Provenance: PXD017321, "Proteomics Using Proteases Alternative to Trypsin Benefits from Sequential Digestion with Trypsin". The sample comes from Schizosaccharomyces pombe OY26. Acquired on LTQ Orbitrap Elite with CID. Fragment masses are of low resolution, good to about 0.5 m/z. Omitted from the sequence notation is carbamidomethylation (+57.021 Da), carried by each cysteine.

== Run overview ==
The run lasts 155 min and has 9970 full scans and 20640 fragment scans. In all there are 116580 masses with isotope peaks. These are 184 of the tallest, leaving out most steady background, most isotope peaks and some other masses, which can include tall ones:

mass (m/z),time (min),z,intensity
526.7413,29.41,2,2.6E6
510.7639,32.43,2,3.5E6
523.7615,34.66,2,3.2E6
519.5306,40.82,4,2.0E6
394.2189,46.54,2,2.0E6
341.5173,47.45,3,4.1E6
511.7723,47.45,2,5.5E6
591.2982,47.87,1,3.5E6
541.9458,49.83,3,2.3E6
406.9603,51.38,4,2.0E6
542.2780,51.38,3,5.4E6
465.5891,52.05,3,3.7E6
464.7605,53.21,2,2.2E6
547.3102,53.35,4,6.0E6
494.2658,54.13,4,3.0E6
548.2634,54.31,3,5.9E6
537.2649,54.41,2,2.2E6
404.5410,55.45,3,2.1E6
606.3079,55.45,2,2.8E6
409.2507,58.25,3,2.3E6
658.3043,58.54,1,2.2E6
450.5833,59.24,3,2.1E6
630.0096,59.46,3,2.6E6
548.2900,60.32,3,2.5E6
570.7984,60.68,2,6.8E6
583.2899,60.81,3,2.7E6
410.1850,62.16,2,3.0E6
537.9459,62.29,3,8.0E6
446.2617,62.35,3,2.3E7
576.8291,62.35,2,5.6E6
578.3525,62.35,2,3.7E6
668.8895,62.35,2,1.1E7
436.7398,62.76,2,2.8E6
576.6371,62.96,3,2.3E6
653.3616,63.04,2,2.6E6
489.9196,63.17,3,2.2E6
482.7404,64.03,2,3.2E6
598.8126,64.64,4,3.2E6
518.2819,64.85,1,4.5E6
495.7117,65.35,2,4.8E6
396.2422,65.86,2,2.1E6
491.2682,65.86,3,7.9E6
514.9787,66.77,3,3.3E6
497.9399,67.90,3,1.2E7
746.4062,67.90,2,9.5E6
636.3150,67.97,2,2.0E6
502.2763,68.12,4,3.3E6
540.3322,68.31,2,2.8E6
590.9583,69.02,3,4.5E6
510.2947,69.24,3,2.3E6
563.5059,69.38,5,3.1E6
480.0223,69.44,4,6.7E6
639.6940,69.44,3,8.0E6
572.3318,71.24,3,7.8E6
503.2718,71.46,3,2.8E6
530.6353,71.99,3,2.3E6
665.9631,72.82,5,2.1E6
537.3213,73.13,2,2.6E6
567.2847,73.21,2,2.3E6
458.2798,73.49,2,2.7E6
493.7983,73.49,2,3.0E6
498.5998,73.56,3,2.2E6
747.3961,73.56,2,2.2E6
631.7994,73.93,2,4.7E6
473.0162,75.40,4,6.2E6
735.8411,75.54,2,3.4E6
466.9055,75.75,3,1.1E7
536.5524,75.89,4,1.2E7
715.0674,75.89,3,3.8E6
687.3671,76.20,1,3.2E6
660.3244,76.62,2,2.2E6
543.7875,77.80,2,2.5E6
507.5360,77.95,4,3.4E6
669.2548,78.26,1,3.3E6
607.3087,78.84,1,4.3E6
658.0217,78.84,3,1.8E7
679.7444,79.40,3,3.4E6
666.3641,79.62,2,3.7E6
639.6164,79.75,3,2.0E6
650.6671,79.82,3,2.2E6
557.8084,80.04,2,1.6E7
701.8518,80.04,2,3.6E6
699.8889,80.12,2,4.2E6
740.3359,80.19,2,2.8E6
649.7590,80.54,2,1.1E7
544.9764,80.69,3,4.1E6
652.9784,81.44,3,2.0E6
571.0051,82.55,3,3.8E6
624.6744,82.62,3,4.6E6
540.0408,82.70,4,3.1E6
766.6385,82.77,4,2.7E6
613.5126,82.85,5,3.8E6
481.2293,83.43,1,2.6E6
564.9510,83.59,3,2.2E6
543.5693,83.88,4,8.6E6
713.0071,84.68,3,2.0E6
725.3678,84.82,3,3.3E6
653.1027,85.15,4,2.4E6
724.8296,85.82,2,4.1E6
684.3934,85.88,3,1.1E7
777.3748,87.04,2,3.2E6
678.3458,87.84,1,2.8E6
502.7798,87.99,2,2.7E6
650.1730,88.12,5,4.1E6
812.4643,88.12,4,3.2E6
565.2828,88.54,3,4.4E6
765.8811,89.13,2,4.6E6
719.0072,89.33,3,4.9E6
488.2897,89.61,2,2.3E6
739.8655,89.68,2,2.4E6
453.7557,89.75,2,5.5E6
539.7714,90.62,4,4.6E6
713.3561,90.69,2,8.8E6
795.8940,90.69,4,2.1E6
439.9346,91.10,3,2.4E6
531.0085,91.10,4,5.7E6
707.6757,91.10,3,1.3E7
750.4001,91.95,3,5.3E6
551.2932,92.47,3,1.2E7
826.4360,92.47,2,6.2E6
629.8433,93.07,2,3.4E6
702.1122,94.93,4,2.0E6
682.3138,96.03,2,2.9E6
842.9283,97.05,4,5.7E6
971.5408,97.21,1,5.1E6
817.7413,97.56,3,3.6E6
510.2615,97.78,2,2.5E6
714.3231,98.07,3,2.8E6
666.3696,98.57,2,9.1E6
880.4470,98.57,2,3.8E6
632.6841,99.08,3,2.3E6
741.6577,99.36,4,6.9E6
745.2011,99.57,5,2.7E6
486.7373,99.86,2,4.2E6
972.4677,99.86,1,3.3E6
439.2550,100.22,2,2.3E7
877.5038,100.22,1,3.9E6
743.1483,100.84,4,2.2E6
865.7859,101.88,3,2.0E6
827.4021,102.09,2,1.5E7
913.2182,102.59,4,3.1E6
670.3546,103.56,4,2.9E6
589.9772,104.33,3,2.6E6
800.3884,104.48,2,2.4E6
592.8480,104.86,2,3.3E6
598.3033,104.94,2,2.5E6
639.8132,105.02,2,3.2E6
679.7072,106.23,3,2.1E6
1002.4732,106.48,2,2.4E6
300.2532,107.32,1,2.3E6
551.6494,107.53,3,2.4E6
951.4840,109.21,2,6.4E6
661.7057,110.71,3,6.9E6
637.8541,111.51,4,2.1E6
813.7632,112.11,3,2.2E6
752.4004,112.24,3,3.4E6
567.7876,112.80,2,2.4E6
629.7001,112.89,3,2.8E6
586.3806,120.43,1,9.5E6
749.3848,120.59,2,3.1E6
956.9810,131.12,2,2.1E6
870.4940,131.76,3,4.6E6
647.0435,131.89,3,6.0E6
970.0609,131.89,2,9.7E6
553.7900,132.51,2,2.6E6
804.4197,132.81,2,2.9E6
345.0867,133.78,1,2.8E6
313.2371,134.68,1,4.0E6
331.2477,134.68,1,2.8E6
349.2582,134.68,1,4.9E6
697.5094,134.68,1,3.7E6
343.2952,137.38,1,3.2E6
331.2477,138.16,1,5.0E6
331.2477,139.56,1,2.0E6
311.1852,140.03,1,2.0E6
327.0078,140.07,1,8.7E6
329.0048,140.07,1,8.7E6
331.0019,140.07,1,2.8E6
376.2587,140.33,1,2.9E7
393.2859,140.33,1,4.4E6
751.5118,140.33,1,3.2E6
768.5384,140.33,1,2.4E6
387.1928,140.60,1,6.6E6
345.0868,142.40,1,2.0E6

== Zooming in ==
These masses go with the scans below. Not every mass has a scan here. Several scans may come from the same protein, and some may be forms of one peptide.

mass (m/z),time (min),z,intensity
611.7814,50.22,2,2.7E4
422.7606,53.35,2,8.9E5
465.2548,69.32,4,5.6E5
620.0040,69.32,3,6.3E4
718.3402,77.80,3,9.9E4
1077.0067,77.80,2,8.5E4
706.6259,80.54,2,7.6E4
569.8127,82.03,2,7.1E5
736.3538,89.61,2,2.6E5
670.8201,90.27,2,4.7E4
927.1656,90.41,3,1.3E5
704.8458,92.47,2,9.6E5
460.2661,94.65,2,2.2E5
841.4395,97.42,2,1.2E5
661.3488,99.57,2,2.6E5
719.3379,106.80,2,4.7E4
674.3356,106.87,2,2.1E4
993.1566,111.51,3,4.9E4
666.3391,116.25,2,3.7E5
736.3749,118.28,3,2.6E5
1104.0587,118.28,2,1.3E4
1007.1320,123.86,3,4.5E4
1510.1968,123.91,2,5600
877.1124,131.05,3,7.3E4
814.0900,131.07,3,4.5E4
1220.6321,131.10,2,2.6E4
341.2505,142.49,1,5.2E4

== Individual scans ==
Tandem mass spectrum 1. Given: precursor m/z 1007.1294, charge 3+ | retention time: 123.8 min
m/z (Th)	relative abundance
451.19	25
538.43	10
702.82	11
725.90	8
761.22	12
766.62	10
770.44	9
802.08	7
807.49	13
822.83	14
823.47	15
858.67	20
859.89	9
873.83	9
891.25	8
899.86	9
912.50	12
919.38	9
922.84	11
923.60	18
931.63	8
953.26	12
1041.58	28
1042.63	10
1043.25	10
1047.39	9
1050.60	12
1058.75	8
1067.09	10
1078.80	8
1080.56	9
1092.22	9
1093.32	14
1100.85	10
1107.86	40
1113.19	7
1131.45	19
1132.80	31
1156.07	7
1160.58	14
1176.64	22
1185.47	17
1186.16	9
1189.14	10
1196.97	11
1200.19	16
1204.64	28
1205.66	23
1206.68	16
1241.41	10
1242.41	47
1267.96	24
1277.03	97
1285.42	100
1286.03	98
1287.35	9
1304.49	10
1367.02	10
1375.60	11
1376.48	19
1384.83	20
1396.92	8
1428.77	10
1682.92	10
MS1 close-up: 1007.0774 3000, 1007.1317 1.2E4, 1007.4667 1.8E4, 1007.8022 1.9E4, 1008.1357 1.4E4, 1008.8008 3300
Sequences that fit: {"DAEENAEEGTETVNNLVYSFRLSPTSF": "probable"}
From: Translationally-controlled tumor protein homolog (p23fy, Q10344)
Assigned peaks: y4+ 451.19; y5+ 538.43; y7+ 807.49; y9+ 1041.58; y10+ 1204.64; y14++ 822.83; y20++ 1131.45; b13+ 1375.60; b21++ 1185.47; b23++ 1285.42; y9+ M+1 1042.63; y10+ M+1 1205.66

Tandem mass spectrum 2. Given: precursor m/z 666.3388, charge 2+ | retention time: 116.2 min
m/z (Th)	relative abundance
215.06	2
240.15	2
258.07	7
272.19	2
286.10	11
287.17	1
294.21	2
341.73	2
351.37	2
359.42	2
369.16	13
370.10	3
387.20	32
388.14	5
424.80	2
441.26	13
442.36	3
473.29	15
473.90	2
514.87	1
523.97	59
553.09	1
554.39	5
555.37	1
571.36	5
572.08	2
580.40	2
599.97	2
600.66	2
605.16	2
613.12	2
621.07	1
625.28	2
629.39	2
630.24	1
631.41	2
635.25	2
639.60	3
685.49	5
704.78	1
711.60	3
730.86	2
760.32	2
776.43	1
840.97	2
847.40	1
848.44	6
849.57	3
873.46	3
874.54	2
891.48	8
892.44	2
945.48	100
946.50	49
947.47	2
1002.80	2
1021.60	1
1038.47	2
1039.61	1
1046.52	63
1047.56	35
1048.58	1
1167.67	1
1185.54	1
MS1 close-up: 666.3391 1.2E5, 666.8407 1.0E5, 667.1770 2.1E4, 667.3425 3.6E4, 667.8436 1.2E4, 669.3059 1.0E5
Sequences that fit: {"DGITPYMIFFK": "secure"}
From: Translationally-controlled tumor protein homolog (p23fy, Q10344)
Assigned peaks: y2+ 294.21; y3+ 441.26; y4+ 554.39; y5+ 685.49; y6+ 848.44; y7+ 945.48; y7++ 473.29; y8+ 1046.52; y8++ 523.97; b3+ 286.10; b4+ 387.20; b8+ 891.48; y9-H2O++ 571.36; y10-H2O++ 599.97; b4-H2O+ 369.16; b8-H2O+ 873.46; a3+ 258.07; b4-H2O+ M+1 370.10; b4+ M+1 388.14; y3+ M+1 442.36; y4+ M+1 555.37; y6+ M+1 849.57; b8-H2O+ M+1 874.54; b8+ M+1 892.44; y7+ M+1 946.50; y8+ M+1 1047.56

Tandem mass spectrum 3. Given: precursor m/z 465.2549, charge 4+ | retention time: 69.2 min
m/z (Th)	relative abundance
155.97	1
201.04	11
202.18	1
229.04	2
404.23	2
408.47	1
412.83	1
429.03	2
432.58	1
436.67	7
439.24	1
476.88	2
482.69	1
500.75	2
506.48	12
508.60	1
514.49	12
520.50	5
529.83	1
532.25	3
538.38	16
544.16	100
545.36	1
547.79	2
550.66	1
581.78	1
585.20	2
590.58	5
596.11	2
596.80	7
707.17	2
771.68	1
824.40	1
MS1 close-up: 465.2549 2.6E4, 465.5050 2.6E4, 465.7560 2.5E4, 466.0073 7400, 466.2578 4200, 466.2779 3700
Sequences that fit: {"DILNRFFKTGRYEKA": "secure"}
From: Threonine synthase (thrc, Q42598)
Assigned peaks: y8++ 476.88; y12+++ 506.48; y13+++ 544.16; b2+ 229.04; b10++ 596.80; b14+++ 590.58; a2+ or y2-NH3+ 201.04; y13-H2O+++ or y13-NH3+++ 538.38

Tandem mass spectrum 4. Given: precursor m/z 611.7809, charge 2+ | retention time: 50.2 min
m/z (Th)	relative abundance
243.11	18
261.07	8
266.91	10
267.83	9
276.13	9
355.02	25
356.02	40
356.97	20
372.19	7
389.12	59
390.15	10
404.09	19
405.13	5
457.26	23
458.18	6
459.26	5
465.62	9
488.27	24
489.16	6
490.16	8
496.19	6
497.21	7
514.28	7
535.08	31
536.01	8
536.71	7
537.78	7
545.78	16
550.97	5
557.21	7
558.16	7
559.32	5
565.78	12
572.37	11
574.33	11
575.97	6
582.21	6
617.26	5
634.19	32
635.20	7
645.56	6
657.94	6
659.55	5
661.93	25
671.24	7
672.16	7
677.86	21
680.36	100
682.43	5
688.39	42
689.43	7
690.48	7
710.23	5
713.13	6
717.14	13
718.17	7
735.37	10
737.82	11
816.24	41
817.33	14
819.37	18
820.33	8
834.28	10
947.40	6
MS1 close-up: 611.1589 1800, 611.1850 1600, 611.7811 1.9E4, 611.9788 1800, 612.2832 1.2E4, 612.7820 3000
Sequences that fit: {"DCQMVTVKQGG": "secure"}
From: Translationally-controlled tumor protein homolog (p23fy, Q10344)
Assigned peaks: y3+ 261.07; y4+ 389.12; y5+ 488.27; y7+ 688.39; y8+ 819.37; y9+ 947.40; b2+ 276.13; b3+ 404.09; b4+ 535.08; b5+ 634.19; b6+ 735.37; b7+ 834.28; b10++ 574.33; y3-H2O+ 243.11; y4-NH3+ 372.19; y7-NH3+ 671.24; b6-H2O+ 717.14; b7-H2O+ 816.24; y4+ M+1 390.15; b3+ M+1 405.13; y5+ M+1 489.16; b4+ M+1 536.01; b5+ M+1 635.20; y7+ M+1 689.43; b7-H2O+ M+1 817.33; y8+ M+1 820.33

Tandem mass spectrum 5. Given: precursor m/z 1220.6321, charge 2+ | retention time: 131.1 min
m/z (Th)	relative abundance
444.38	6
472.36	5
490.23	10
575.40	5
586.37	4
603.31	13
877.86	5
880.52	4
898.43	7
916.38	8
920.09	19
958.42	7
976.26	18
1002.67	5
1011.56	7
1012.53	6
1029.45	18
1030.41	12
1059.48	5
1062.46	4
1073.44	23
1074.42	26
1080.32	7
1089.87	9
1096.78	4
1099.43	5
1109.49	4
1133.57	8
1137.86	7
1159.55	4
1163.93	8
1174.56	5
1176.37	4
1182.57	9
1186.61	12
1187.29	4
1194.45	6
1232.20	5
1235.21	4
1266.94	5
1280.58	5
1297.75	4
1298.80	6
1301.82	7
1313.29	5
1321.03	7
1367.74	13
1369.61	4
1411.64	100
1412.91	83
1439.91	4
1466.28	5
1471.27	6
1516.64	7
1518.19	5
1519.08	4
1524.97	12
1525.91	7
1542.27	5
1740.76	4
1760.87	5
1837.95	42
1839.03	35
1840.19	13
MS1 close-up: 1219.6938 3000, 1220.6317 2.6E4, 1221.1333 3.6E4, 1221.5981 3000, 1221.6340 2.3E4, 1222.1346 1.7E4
Sequences that fit: {"DGGLFIPSEIPQLPSGWIEAWK": "probable"}
From: Threonine synthase (thrc, Q42598)
Assigned peaks: y9+ 1073.44; y10+ 1186.61; y12+ 1411.64; y13+ 1524.97; y15+ 1740.76; y16+ 1837.95; y17++ 976.26; b5+ 490.23; b6+ 603.31; b9+ 916.38; b10+ 1029.45; b13+ 1367.74; y8-H2O+ 958.42; b5-H2O+ 472.36; b9-H2O+ 898.43; b10-H2O+ 1011.56; a6+ 575.40; b10+ M+1 1030.41; y13+ M+1 1525.91; y16+ M+1 1839.03

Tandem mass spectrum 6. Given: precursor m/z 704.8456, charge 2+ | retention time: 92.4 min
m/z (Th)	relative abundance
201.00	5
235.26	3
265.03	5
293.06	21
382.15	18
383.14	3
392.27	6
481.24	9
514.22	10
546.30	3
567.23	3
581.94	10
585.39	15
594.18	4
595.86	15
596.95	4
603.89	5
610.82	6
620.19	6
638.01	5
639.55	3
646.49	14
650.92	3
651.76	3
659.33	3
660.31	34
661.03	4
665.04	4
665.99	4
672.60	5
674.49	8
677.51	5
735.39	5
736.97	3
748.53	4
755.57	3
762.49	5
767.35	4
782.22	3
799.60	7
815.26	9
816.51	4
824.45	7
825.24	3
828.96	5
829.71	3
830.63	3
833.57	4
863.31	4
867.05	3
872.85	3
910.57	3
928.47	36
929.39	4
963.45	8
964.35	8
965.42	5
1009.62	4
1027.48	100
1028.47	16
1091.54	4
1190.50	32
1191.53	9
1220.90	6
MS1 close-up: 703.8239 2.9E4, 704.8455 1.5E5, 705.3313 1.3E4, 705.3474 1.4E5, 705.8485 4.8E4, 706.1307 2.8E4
Sequences that fit: {"DLKEVDDIVYEA": "secure"}
From: Translationally-controlled tumor protein homolog (p23fy, Q10344)
Assigned peaks: y3+ 382.15; y4+ 481.24; y5+ 594.18; y7+ 824.45; b5+ 585.39; b7+ 815.26; b8+ 928.47; b9+ 1027.48; b9++ 514.22; b10+ 1190.50; b10++ 595.86; b11++ 660.31; y10-H2O++ 581.94; b5-H2O+ 567.23; b8-H2O+ 910.57; b9-H2O+ 1009.62; y3+ M+1 383.14; b8+ M+1 929.39; b9+ M+1 1028.47; b10+ M+1 1191.53

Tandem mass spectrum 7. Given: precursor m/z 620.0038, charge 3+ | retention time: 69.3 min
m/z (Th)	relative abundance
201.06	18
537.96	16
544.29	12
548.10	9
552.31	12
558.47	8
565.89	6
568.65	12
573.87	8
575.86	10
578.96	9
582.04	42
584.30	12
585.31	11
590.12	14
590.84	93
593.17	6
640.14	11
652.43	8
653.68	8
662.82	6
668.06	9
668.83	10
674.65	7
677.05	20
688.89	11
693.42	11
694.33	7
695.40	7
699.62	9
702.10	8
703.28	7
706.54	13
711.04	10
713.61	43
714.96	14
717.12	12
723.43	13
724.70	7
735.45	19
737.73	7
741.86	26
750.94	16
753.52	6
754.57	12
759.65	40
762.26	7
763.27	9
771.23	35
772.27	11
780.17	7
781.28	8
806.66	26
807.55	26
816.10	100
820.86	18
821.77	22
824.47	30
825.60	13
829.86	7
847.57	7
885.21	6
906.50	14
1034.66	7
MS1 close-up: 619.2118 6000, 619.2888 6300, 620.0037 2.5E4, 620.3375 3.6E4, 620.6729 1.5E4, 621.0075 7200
Sequences that fit: {"DILNRFFKTGRYEKA": "secure"}
From: Threonine synthase (thrc, Q42598)
Assigned peaks: y6+ 723.43; y7+ 824.47; y11++ 702.10; y13+++ 544.29; y14+++ 582.04; b7+ 906.50; b8+ 1034.66; b9++ 568.65; b13++ 820.86; b14++ 885.21; a2+ or y2-NH3+ 201.06; y7+ M+1 825.60

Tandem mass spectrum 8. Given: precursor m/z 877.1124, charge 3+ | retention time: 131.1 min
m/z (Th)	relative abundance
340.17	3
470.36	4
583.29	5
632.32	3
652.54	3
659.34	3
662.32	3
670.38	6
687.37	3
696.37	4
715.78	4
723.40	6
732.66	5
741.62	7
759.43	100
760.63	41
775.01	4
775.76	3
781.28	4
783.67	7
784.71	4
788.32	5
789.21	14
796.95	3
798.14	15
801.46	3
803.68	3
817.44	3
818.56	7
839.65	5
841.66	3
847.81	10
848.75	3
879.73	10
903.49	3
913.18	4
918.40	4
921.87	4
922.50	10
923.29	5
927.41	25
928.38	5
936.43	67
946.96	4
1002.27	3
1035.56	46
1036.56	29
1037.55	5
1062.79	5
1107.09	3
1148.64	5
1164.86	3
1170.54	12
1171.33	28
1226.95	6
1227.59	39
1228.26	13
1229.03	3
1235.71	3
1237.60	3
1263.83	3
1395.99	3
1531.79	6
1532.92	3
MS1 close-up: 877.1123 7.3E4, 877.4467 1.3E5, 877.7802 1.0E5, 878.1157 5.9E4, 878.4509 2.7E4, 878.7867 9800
Sequences that fit: {"DKSFPEIAFEVMSLYIPRSEISA": "secure"}
From: Threonine synthase (thrc, Q42598)
Assigned peaks: y6+ 662.32; y7+ 759.43; y10+ 1148.64; y11+ 1235.71; b7+ 817.44; b11+ 1263.83; b11++ 632.32; b15++ 879.73; b16++ 936.43; b18++ 1062.79; b20++ 1170.54; b21++ 1227.59; b22+++ 847.81; b6-NH3+ 687.37; b14-H2O++ or y14-H2O++ 789.21; y14++ or b14++ 798.14; b16-H2O++ or b16-NH3++ 927.41; y9+ or b9+ 1035.56; y7+ M+1 760.63

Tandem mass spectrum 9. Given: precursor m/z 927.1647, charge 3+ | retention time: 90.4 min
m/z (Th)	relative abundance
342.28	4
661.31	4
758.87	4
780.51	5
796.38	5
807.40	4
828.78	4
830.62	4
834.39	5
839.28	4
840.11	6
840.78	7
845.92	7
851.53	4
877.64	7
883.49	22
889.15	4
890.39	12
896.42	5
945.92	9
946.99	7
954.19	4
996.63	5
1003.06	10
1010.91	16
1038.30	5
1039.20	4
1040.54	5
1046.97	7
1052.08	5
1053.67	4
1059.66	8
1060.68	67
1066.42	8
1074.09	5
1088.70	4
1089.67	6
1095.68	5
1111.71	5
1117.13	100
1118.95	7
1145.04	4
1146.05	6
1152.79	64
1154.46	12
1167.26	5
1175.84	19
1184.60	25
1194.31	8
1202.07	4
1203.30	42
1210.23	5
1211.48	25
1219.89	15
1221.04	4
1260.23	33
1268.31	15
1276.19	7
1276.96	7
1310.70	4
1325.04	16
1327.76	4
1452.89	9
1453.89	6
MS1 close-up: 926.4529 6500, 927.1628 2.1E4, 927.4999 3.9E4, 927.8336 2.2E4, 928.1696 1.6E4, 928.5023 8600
Sequences that fit: {"DILAGYYAKRMGLPTKQLVIATNEN": "probable"}
From: Threonine synthase (thrc, Q42598)
Assigned peaks: y6+ 661.31; y12+ 1327.76; y19++ 1074.09; y21++ 1184.60; y22++ 1219.89; y23++ 1276.19; b3+ 342.28; b7+ 796.38; b13+ 1452.89; b16++ 890.39; b17++ 954.19; b18++ 1010.91; y10-H2O+ 1111.71; y22-NH3++ 1211.48; b13+ M+1 1453.89

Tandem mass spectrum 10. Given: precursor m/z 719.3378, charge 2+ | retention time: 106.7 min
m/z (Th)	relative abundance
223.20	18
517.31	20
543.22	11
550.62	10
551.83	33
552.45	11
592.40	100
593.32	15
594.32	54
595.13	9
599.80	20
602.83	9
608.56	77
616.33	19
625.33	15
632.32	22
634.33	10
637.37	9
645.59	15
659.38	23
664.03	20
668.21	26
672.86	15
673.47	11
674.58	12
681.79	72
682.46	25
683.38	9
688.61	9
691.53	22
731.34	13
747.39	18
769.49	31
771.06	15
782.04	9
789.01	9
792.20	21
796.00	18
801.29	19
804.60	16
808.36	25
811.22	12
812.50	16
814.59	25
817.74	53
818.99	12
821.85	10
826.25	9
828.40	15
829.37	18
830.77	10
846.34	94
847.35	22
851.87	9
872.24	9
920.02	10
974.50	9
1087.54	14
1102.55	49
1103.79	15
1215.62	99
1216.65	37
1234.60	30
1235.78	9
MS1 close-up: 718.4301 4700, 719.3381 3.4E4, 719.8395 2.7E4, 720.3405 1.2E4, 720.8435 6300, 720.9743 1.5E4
Sequences that fit: {"DDCQDLVKQIFG": "secure"}
From: Threonine synthase (thrc, Q42598)
Assigned peaks: y2+ 223.20; y5+ 592.40; y6+ 691.53; y7+ 804.60; b5+ 634.33; b6+ 747.39; b7+ 846.34; b8+ 974.50; b9+ 1102.55; b9++ 551.83; b10+ 1215.62; b10++ 608.56; b11++ 681.79; b7-H2O+ 828.40; b7-NH3+ 829.37; y5+ M+1 593.32; b7+ M+1 847.35; b10+ M+1 1216.65

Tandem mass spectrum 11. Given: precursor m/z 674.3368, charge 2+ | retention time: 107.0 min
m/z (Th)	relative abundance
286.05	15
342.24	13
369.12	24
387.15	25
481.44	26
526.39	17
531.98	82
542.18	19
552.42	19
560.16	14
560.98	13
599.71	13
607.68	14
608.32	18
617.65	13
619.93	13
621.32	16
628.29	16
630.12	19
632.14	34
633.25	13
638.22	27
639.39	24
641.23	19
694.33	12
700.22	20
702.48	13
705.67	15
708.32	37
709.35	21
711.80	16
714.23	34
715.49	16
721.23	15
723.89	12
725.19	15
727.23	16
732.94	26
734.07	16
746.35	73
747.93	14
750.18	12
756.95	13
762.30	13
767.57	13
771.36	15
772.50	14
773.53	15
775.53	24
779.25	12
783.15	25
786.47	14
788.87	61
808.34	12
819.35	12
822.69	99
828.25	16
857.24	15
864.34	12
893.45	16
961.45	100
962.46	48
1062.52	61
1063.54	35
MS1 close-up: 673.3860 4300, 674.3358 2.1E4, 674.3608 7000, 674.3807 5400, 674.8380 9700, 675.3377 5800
Relative to scan 2, this peptide measures about 16.00 Da heavier. The peaks in common include that scan's b3+ and b4+. Shifted by that mass, divided by the ion's charge: scan 2's y6+ to 864.34, y7+ to 961.45, y7++ to 481.44, y8+ to 1062.52, y8++ to 531.98.
Sequences that fit: {"DGITPYM(+15.99)IFFK": "probable"}
From: Translationally-controlled tumor protein homolog (p23fy, Q10344)
Assigned peaks: y6+ 864.34; y7+ 961.45; y7++ 481.44; y8+ 1062.52; y8++ 531.98; b3+ 286.05; b4+ 387.15; b4-H2O+ 369.12; y7+ M+1 962.46; y8+ M+1 1063.54

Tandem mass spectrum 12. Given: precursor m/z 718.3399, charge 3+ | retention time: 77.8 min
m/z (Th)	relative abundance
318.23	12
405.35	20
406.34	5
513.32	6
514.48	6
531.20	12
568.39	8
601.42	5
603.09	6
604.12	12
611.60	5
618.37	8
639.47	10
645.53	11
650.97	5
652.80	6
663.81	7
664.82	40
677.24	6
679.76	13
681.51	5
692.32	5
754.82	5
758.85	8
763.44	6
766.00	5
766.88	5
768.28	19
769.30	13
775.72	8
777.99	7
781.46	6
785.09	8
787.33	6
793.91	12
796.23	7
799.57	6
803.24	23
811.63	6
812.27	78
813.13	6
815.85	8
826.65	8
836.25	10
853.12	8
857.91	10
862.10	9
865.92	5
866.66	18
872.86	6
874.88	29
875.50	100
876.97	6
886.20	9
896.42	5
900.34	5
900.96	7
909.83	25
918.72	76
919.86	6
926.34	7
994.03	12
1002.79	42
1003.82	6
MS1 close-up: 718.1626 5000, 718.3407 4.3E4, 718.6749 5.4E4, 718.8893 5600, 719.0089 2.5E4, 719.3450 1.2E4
Sequences that fit: {"DSTQVSPSGPISAKETYSPAM": "probable"}
From: Threonine synthase (thrc, Q42598)
Assigned peaks: y3+ 318.23; y4+ 405.35; y5+ 568.39; y15++ 768.28; y16++ 812.27; b5+ 531.20; b6+ 618.37; b17++ 874.88; b18++ 918.72; b20++ 1002.79; b5-H2O+ 513.32; y4+ M+1 406.34

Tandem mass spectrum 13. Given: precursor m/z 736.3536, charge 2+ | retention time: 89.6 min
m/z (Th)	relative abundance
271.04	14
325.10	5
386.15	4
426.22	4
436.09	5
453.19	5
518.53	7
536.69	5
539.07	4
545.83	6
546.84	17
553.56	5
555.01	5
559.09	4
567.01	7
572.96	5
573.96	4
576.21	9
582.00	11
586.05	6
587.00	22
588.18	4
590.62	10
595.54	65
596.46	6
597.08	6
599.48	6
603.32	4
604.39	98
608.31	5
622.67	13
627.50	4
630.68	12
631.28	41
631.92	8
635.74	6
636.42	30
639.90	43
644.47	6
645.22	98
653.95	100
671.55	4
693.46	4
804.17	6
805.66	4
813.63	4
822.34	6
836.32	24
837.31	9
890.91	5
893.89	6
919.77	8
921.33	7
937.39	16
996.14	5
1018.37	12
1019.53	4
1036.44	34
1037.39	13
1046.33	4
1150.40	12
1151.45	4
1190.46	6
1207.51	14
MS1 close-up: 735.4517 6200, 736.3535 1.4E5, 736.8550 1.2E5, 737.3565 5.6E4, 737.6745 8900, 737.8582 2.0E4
Sequences that fit: {"DPNVHCITVNGVF": "secure"}
From: Threonine synthase (thrc, Q42598)
Assigned peaks: y4+ 436.09; y6+ 636.42; y11++ 630.68; b4+ 426.22; b7+ 836.32; b8+ 937.39; b9+ 1036.44; b10+ 1150.40; b10++ 576.21; b11+ 1207.51; b11++ 604.39; b12++ 653.95; b9-H2O+ 1018.37; b11-NH3+ 1190.46; b7+ M+1 837.31; b9+ M+1 1037.39; b10+ M+1 1151.45

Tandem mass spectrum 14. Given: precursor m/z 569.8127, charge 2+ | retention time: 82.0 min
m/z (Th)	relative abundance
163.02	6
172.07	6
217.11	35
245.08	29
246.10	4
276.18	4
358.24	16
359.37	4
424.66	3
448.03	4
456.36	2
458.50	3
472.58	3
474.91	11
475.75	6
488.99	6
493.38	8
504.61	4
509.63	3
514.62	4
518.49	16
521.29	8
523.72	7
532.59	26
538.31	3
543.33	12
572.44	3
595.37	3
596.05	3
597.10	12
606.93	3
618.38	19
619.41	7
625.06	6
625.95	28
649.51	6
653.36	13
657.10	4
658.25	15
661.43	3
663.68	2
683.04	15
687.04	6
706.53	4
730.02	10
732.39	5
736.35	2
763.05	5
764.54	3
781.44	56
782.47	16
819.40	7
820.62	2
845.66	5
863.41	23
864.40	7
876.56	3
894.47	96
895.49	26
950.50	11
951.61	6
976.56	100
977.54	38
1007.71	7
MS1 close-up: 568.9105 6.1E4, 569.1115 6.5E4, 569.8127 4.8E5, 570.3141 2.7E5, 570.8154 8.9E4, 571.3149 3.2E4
Sequences that fit: {"MLLYKDVISG": "secure"}
From: Translationally-controlled tumor protein homolog (p23fy, Q10344)
Assigned peaks: y2+ 163.02; y3+ 276.18; y6+ 618.38; y7+ 781.44; y8+ 894.47; y9+ 1007.71; b2+ 245.08; b3+ 358.24; b4+ 521.29; b5+ 649.51; b7+ 863.41; b8+ 976.56; b9++ 532.59; y8-H2O+ 876.56; a2+ 217.11; a4+ 493.38; b3+ M+1 359.37; y6+ M+1 619.41; y7+ M+1 782.47; b7+ M+1 864.40; y8+ M+1 895.49; b8+ M+1 977.54

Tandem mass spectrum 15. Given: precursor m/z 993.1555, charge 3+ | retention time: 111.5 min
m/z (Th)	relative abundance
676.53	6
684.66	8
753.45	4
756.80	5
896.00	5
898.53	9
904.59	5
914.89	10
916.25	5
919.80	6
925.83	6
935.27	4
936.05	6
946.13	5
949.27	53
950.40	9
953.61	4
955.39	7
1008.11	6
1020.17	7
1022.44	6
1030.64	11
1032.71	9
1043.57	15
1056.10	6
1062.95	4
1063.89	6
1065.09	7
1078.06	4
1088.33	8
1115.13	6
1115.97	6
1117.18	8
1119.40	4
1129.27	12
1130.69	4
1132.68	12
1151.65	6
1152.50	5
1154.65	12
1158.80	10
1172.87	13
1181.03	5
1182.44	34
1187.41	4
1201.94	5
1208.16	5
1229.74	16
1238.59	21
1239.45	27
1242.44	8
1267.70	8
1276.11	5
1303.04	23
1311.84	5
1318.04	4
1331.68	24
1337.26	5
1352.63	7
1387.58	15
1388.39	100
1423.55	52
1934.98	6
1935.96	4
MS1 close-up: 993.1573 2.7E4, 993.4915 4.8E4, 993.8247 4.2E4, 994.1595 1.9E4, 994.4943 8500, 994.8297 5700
Sequences that fit: {"(+42.01)-SSQVSYLSTRGGSSNFSFEEAVLKGLAN": "probable"}
From: Threonine synthase (thrc, Q42598)
Assigned peaks: y10+ 1043.57; y24++ 1267.70; b10+ 1151.65; b13+ 1352.63; b18+ 1934.98; b19++ 1032.71; b21++ 1132.68; b22++ 1182.44; b23++ 1238.59; b24++ 1303.04; b26++ 1387.58; b27++ 1423.55; b27+++ 949.27; b23-H2O++ 1229.74; b10+ M+1 1152.50; b18+ M+1 1935.96

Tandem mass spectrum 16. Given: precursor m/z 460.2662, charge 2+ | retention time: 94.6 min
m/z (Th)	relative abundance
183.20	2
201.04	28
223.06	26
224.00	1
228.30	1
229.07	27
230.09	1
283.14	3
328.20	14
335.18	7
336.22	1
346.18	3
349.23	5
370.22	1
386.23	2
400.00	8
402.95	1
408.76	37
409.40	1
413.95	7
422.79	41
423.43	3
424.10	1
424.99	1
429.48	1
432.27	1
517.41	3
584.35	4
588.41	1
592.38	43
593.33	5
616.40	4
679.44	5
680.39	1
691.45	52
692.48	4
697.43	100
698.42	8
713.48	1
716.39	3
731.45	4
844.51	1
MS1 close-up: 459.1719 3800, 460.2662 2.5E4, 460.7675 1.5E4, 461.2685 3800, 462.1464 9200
Compared with scan 10, the neutral mass is about 518.14 Da lighter. Recurring here: that scan's y2+, y5+ and y6+. Shifted by that mass, divided by the ion's charge: scan 10's b6+ to 229.07 (b2+ here), b7+ to 328.20 (b3+ here), b9+ to 584.35 (b5+ here), b10+ to 697.43 (b6+ here), b10++ to 349.23 (b6++ here).
Sequences that fit: {"DLVKQIFG": "secure"}
From: Threonine synthase (thrc, Q42598)
Assigned peaks: y2+ 223.06; y5+ 592.38; y6+ 691.45; y6++ 346.18; b2+ 229.07; b3+ 328.20; b5+ 584.35; b6+ 697.43; b6++ 349.23; b7+ 844.51; b7++ 422.79; b6-H2O+ 679.44; a2+ 201.04; y5+ M+1 593.33; y6+ M+1 692.48; b6+ M+1 698.42

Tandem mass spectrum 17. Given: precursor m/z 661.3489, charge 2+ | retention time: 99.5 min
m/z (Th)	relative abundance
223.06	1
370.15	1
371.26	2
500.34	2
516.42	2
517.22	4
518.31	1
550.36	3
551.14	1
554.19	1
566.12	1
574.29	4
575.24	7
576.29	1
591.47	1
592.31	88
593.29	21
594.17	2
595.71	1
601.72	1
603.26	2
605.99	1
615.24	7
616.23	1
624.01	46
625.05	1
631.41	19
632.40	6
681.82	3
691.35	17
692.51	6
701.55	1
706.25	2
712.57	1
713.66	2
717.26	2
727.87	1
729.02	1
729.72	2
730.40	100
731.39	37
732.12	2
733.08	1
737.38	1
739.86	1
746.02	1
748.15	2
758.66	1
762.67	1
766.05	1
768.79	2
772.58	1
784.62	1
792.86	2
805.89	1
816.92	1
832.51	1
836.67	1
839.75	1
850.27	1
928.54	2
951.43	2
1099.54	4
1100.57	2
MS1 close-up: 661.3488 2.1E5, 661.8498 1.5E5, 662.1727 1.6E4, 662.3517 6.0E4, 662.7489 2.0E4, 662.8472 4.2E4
Sequences that fit: {"DVRFIVPTGNFG": "secure"}
From: Threonine synthase (thrc, Q42598)
Assigned peaks: y6+ 592.31; y7+ 691.35; b5+ 631.41; b6+ 730.40; b8+ 928.54; b10+ 1099.54; b10++ 550.36; b11++ 624.01; y6-H2O+ 574.29; y6-NH3+ 575.24; y6-NH3+ M+1 576.29; y6+ M+1 593.29; b5+ M+1 632.40; y7+ M+1 692.51; b6+ M+1 731.39; b10+ M+1 1100.57

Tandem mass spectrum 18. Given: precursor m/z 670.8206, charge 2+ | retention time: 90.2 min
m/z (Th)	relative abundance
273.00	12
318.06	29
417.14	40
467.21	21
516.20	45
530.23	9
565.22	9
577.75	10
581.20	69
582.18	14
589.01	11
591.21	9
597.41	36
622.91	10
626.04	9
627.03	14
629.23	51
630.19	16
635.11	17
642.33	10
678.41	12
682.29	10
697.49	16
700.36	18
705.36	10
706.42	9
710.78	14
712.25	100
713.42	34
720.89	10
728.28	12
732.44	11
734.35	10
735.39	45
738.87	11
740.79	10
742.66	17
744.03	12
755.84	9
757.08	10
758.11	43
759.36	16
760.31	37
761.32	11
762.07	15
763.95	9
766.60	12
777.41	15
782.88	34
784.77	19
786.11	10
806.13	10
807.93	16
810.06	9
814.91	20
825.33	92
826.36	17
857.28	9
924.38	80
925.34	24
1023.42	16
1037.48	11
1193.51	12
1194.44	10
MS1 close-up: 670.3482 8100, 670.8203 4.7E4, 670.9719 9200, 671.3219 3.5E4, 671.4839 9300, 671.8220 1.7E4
Sequences that fit: {"DAMVVLMNYRE": "secure"}
From: Translationally-controlled tumor protein homolog (p23fy, Q10344)
Assigned peaks: y3+ 467.21; y4+ 581.20; y5+ 712.25; y6+ 825.33; y7+ 924.38; y8+ 1023.42; y9++ 577.75; b3+ 318.06; b4+ 417.14; b5+ 516.20; b6+ 629.23; b7+ 760.31; b9+ 1037.48; b10+ 1193.51; b10++ 597.41; b8-NH3+ 857.28; y4+ M+1 582.18; b6+ M+1 630.19; y5+ M+1 713.42; b7+ M+1 761.32; y6+ M+1 826.36; y7+ M+1 925.34; b10+ M+1 1194.44

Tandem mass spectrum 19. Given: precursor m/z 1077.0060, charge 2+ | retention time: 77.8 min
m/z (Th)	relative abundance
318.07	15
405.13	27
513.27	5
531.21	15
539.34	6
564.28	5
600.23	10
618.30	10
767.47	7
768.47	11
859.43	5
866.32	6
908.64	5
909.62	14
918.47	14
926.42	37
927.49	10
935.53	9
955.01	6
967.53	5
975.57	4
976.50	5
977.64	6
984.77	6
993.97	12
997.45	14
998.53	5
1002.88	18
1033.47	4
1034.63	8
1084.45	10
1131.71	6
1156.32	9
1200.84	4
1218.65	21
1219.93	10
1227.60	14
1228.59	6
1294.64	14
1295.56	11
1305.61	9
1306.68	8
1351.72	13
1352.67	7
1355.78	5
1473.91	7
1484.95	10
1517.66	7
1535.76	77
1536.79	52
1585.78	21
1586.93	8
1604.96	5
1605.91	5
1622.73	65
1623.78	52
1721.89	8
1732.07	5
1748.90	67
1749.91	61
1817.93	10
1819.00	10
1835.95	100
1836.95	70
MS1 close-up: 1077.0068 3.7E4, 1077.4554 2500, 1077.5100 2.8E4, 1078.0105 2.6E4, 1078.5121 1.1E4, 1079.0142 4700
Same neutral mass as scan 12, at another charge and at about the same time. The peaks in common include scan 12's b5+, b6+, b18++, y3+, y4+ and y15++.
Sequences that fit: {"DSTQVSPSGPISAKETYSPAM": "secure"}
From: Threonine synthase (thrc, Q42598)
Assigned peaks: y3+ 318.07; y4+ 405.13; y8+ 926.42; y9+ 997.45; y10+ 1084.45; y12+ 1294.64; y13+ 1351.72; y15+ 1535.76; y15++ 768.47; y16+ 1622.73; y17+ 1721.89; b5+ 531.21; b6+ 618.30; b9+ 859.43; b13+ 1227.60; b14+ 1355.78; b16+ 1585.78; b17+ 1748.90; b18+ 1835.95; b18++ 918.47; y15-H2O+ 1517.66; b5-H2O+ 513.27; b6-H2O+ 600.23; b18-H2O+ 1817.93; y8+ M+1 927.49; y9+ M+1 998.53; b13+ M+1 1228.59; y12+ M+1 1295.56; y13+ M+1 1352.67; y15+ M+1 1536.79; b16+ M+1 1586.93; y16+ M+1 1623.78; b17+ M+1 1749.91; b18-H2O+ M+1 1819.00; b18+ M+1 1836.95

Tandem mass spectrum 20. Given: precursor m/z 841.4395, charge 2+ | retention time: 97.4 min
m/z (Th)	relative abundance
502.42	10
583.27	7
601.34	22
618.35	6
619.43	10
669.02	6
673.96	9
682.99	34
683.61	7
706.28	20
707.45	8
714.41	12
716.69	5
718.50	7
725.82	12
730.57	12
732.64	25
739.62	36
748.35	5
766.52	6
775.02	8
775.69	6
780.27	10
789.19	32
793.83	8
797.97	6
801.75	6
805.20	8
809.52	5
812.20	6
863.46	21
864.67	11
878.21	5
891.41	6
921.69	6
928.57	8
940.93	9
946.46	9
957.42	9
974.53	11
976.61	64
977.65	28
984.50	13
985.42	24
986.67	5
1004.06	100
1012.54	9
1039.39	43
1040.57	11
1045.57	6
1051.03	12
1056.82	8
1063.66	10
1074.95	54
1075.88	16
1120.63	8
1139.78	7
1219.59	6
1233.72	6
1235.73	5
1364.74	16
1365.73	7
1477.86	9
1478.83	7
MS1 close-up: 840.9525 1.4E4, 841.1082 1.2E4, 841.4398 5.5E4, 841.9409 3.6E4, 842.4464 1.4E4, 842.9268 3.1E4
Against scan 14, this peptide measures about 543.25 Da heavier. Shared peaks include that scan's b7+ and b8+. Moved by the same mass: scan 14's y2+ to 706.28 (y7+ here).
Sequences that fit: {"MLLYKDVISGDELVS": "secure"}
From: Translationally-controlled tumor protein homolog (p23fy, Q10344)
Assigned peaks: y6+ 619.43; y7+ 706.28; b7+ 863.46; b8+ 976.61; b9+ 1063.66; b10+ 1120.63; b11+ 1235.73; b11++ 618.35; b12+ 1364.74; b12++ 682.99; b13+ 1477.86; b13++ 739.62; b14++ 789.19; y6-H2O+ 601.34; b9-H2O+ 1045.57; y7+ M+1 707.45; b8+ M+1 977.65; b12+ M+1 1365.73; b13+ M+1 1478.83

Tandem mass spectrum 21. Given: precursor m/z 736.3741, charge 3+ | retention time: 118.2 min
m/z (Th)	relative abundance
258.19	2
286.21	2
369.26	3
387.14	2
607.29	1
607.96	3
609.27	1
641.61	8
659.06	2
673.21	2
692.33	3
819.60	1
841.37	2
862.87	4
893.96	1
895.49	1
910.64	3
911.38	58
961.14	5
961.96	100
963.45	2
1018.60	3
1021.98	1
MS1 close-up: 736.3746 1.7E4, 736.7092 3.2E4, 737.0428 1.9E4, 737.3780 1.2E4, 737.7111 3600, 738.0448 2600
Compared with scan 2, the neutral mass is about 875.44 Da heavier. Recurring here: scan 2's b3+ and b4+. Moved by the same mass, divided by the ion's charge: that scan's y7++ to 911.38 (y15++ here), y8++ to 961.96 (y16++ here).
Sequences that fit: {"DGITPYMIFFKDGLVSEKF": "probable"}
From: Translationally-controlled tumor protein homolog (p23fy, Q10344)
Assigned peaks: y14++ 862.87; y15++ 911.38; y15+++ 607.96; y16++ 961.96; y16+++ 641.61; b3+ 286.21; b4+ 387.14; b4-H2O+ 369.26

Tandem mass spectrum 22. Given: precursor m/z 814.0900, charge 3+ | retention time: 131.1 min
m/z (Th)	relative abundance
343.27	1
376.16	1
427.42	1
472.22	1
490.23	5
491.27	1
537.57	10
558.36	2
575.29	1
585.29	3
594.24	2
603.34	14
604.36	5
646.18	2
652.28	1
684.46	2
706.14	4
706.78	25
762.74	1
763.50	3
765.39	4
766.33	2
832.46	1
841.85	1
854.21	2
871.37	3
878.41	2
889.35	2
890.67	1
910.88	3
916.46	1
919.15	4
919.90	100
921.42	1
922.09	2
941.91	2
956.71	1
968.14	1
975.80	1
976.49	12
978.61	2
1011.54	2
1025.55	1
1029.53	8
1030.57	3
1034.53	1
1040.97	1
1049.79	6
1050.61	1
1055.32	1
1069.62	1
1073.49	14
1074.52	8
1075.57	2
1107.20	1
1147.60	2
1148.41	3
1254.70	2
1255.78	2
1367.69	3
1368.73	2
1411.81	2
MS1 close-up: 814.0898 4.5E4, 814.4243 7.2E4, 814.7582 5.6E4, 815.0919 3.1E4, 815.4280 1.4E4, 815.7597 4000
The same neutral mass as scan 5, at another charge and at about the same time. Shared peaks include that scan's b5+, b6+, b10+, b13+, y9+ and y12+.
Sequences that fit: {"DGGLFIPSEIPQLPSGWIEAWK": "secure"}
From: Threonine synthase (thrc, Q42598)
Assigned peaks: y8+ 976.49; y9+ 1073.49; y9++ 537.57; y12+ 1411.81; y12++ 706.78; y16++ 919.90; y18++ 1049.79; b5+ 490.23; b6+ 603.34; b10+ 1029.53; b13+ 1367.69; b6-H2O+ 585.29; b5+ M+1 491.27; b6+ M+1 604.36; b10+ M+1 1030.57; y9+ M+1 1074.52; b13+ M+1 1368.73

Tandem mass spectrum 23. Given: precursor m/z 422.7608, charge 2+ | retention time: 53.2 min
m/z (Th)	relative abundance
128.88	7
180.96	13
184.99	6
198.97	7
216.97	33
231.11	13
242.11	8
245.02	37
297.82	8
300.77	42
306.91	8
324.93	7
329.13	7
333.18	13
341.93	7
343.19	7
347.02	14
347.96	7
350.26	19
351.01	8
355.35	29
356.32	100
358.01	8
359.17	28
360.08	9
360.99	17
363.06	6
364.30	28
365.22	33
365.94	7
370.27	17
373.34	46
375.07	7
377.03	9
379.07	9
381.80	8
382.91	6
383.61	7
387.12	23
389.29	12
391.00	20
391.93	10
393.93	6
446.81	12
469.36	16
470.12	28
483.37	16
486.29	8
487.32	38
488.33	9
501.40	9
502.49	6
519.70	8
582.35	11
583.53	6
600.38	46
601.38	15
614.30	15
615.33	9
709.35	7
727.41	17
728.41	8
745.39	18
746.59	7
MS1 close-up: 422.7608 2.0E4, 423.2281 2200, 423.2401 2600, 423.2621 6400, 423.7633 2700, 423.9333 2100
Sequences that fit: {"DELKKLV": "secure"}
From: Threonine synthase (thrc, Q42598)
Assigned peaks: y2+ 231.11; y3+ 359.17; y4+ 487.32; y5+ 600.38; y5++ 300.77; y6++ 365.22; b2+ 245.02; b3+ 358.01; b4+ 486.29; b5+ 614.30; b6+ 727.41; b6++ 364.30; b6-H2O+ 709.35; a2+ 216.97; y3+ M+1 360.08; y4+ M+1 488.33; y5+ M+1 601.38; b6+ M+1 728.41

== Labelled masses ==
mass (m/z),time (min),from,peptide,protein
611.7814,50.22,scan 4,DCQMVTVKQGG,p23fy
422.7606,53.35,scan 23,DELKKLV,thrc
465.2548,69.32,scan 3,DILNRFFKTGRYEKA,thrc
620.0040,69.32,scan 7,DILNRFFKTGRYEKA,thrc
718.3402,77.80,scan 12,DSTQVSPSGPISAKETYSPAM,thrc
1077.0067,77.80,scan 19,DSTQVSPSGPISAKETYSPAM,thrc
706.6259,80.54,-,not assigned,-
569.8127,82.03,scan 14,MLLYKDVISG,p23fy
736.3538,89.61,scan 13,DPNVHCITVNGVF,thrc
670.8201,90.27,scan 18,DAMVVLMNYRE,p23fy
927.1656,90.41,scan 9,DILAGYYAKRMGLPTKQLVIATNEN,thrc
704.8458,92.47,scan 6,DLKEVDDIVYEA,p23fy
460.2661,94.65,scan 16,DLVKQIFG,thrc
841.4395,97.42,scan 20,MLLYKDVISGDELVS,p23fy
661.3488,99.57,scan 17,DVRFIVPTGNFG,thrc
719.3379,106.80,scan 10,DDCQDLVKQIFG,thrc
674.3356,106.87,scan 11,DGITPYM(+15.99)IFFK,p23fy
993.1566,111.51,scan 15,(+42.01)-SSQVSYLSTRGGSSNFSFEEAVLKGLAN,thrc
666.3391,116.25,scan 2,DGITPYMIFFK,p23fy
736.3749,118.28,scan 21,DGITPYMIFFKDGLVSEKF,p23fy
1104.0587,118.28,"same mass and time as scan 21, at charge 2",DGITPYMIFFKDGLVSEKF,p23fy
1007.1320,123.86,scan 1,DAEENAEEGTETVNNLVYSFRLSPTSF,p23fy
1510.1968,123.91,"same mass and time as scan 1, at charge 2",DAEENAEEGTETVNNLVYSFRLSPTSF,p23fy
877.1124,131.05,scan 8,DKSFPEIAFEVMSLYIPRSEISA,thrc
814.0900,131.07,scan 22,DGGLFIPSEIPQLPSGWIEAWK,thrc
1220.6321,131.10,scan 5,DGGLFIPSEIPQLPSGWIEAWK,thrc
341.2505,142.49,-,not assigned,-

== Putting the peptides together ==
- Scans 1, 2, 4, 6, 11, 14, 18, 20 and 21: 8 peptides of Translationally-controlled tumor protein homolog (p23fy, Q10344). These scans cover residues 1-15, 19-41, 53-79 and 139-168 of its 168 residues.
- Scans 3, 5, 7, 8, 9, 10, 12, 13, 15, 16, 17, 19, 22 and 23: 11 peptides of Threonine synthase (thrc, Q42598). These scans cover residues 2-81, 195-219 and 262-334 of its 514 residues.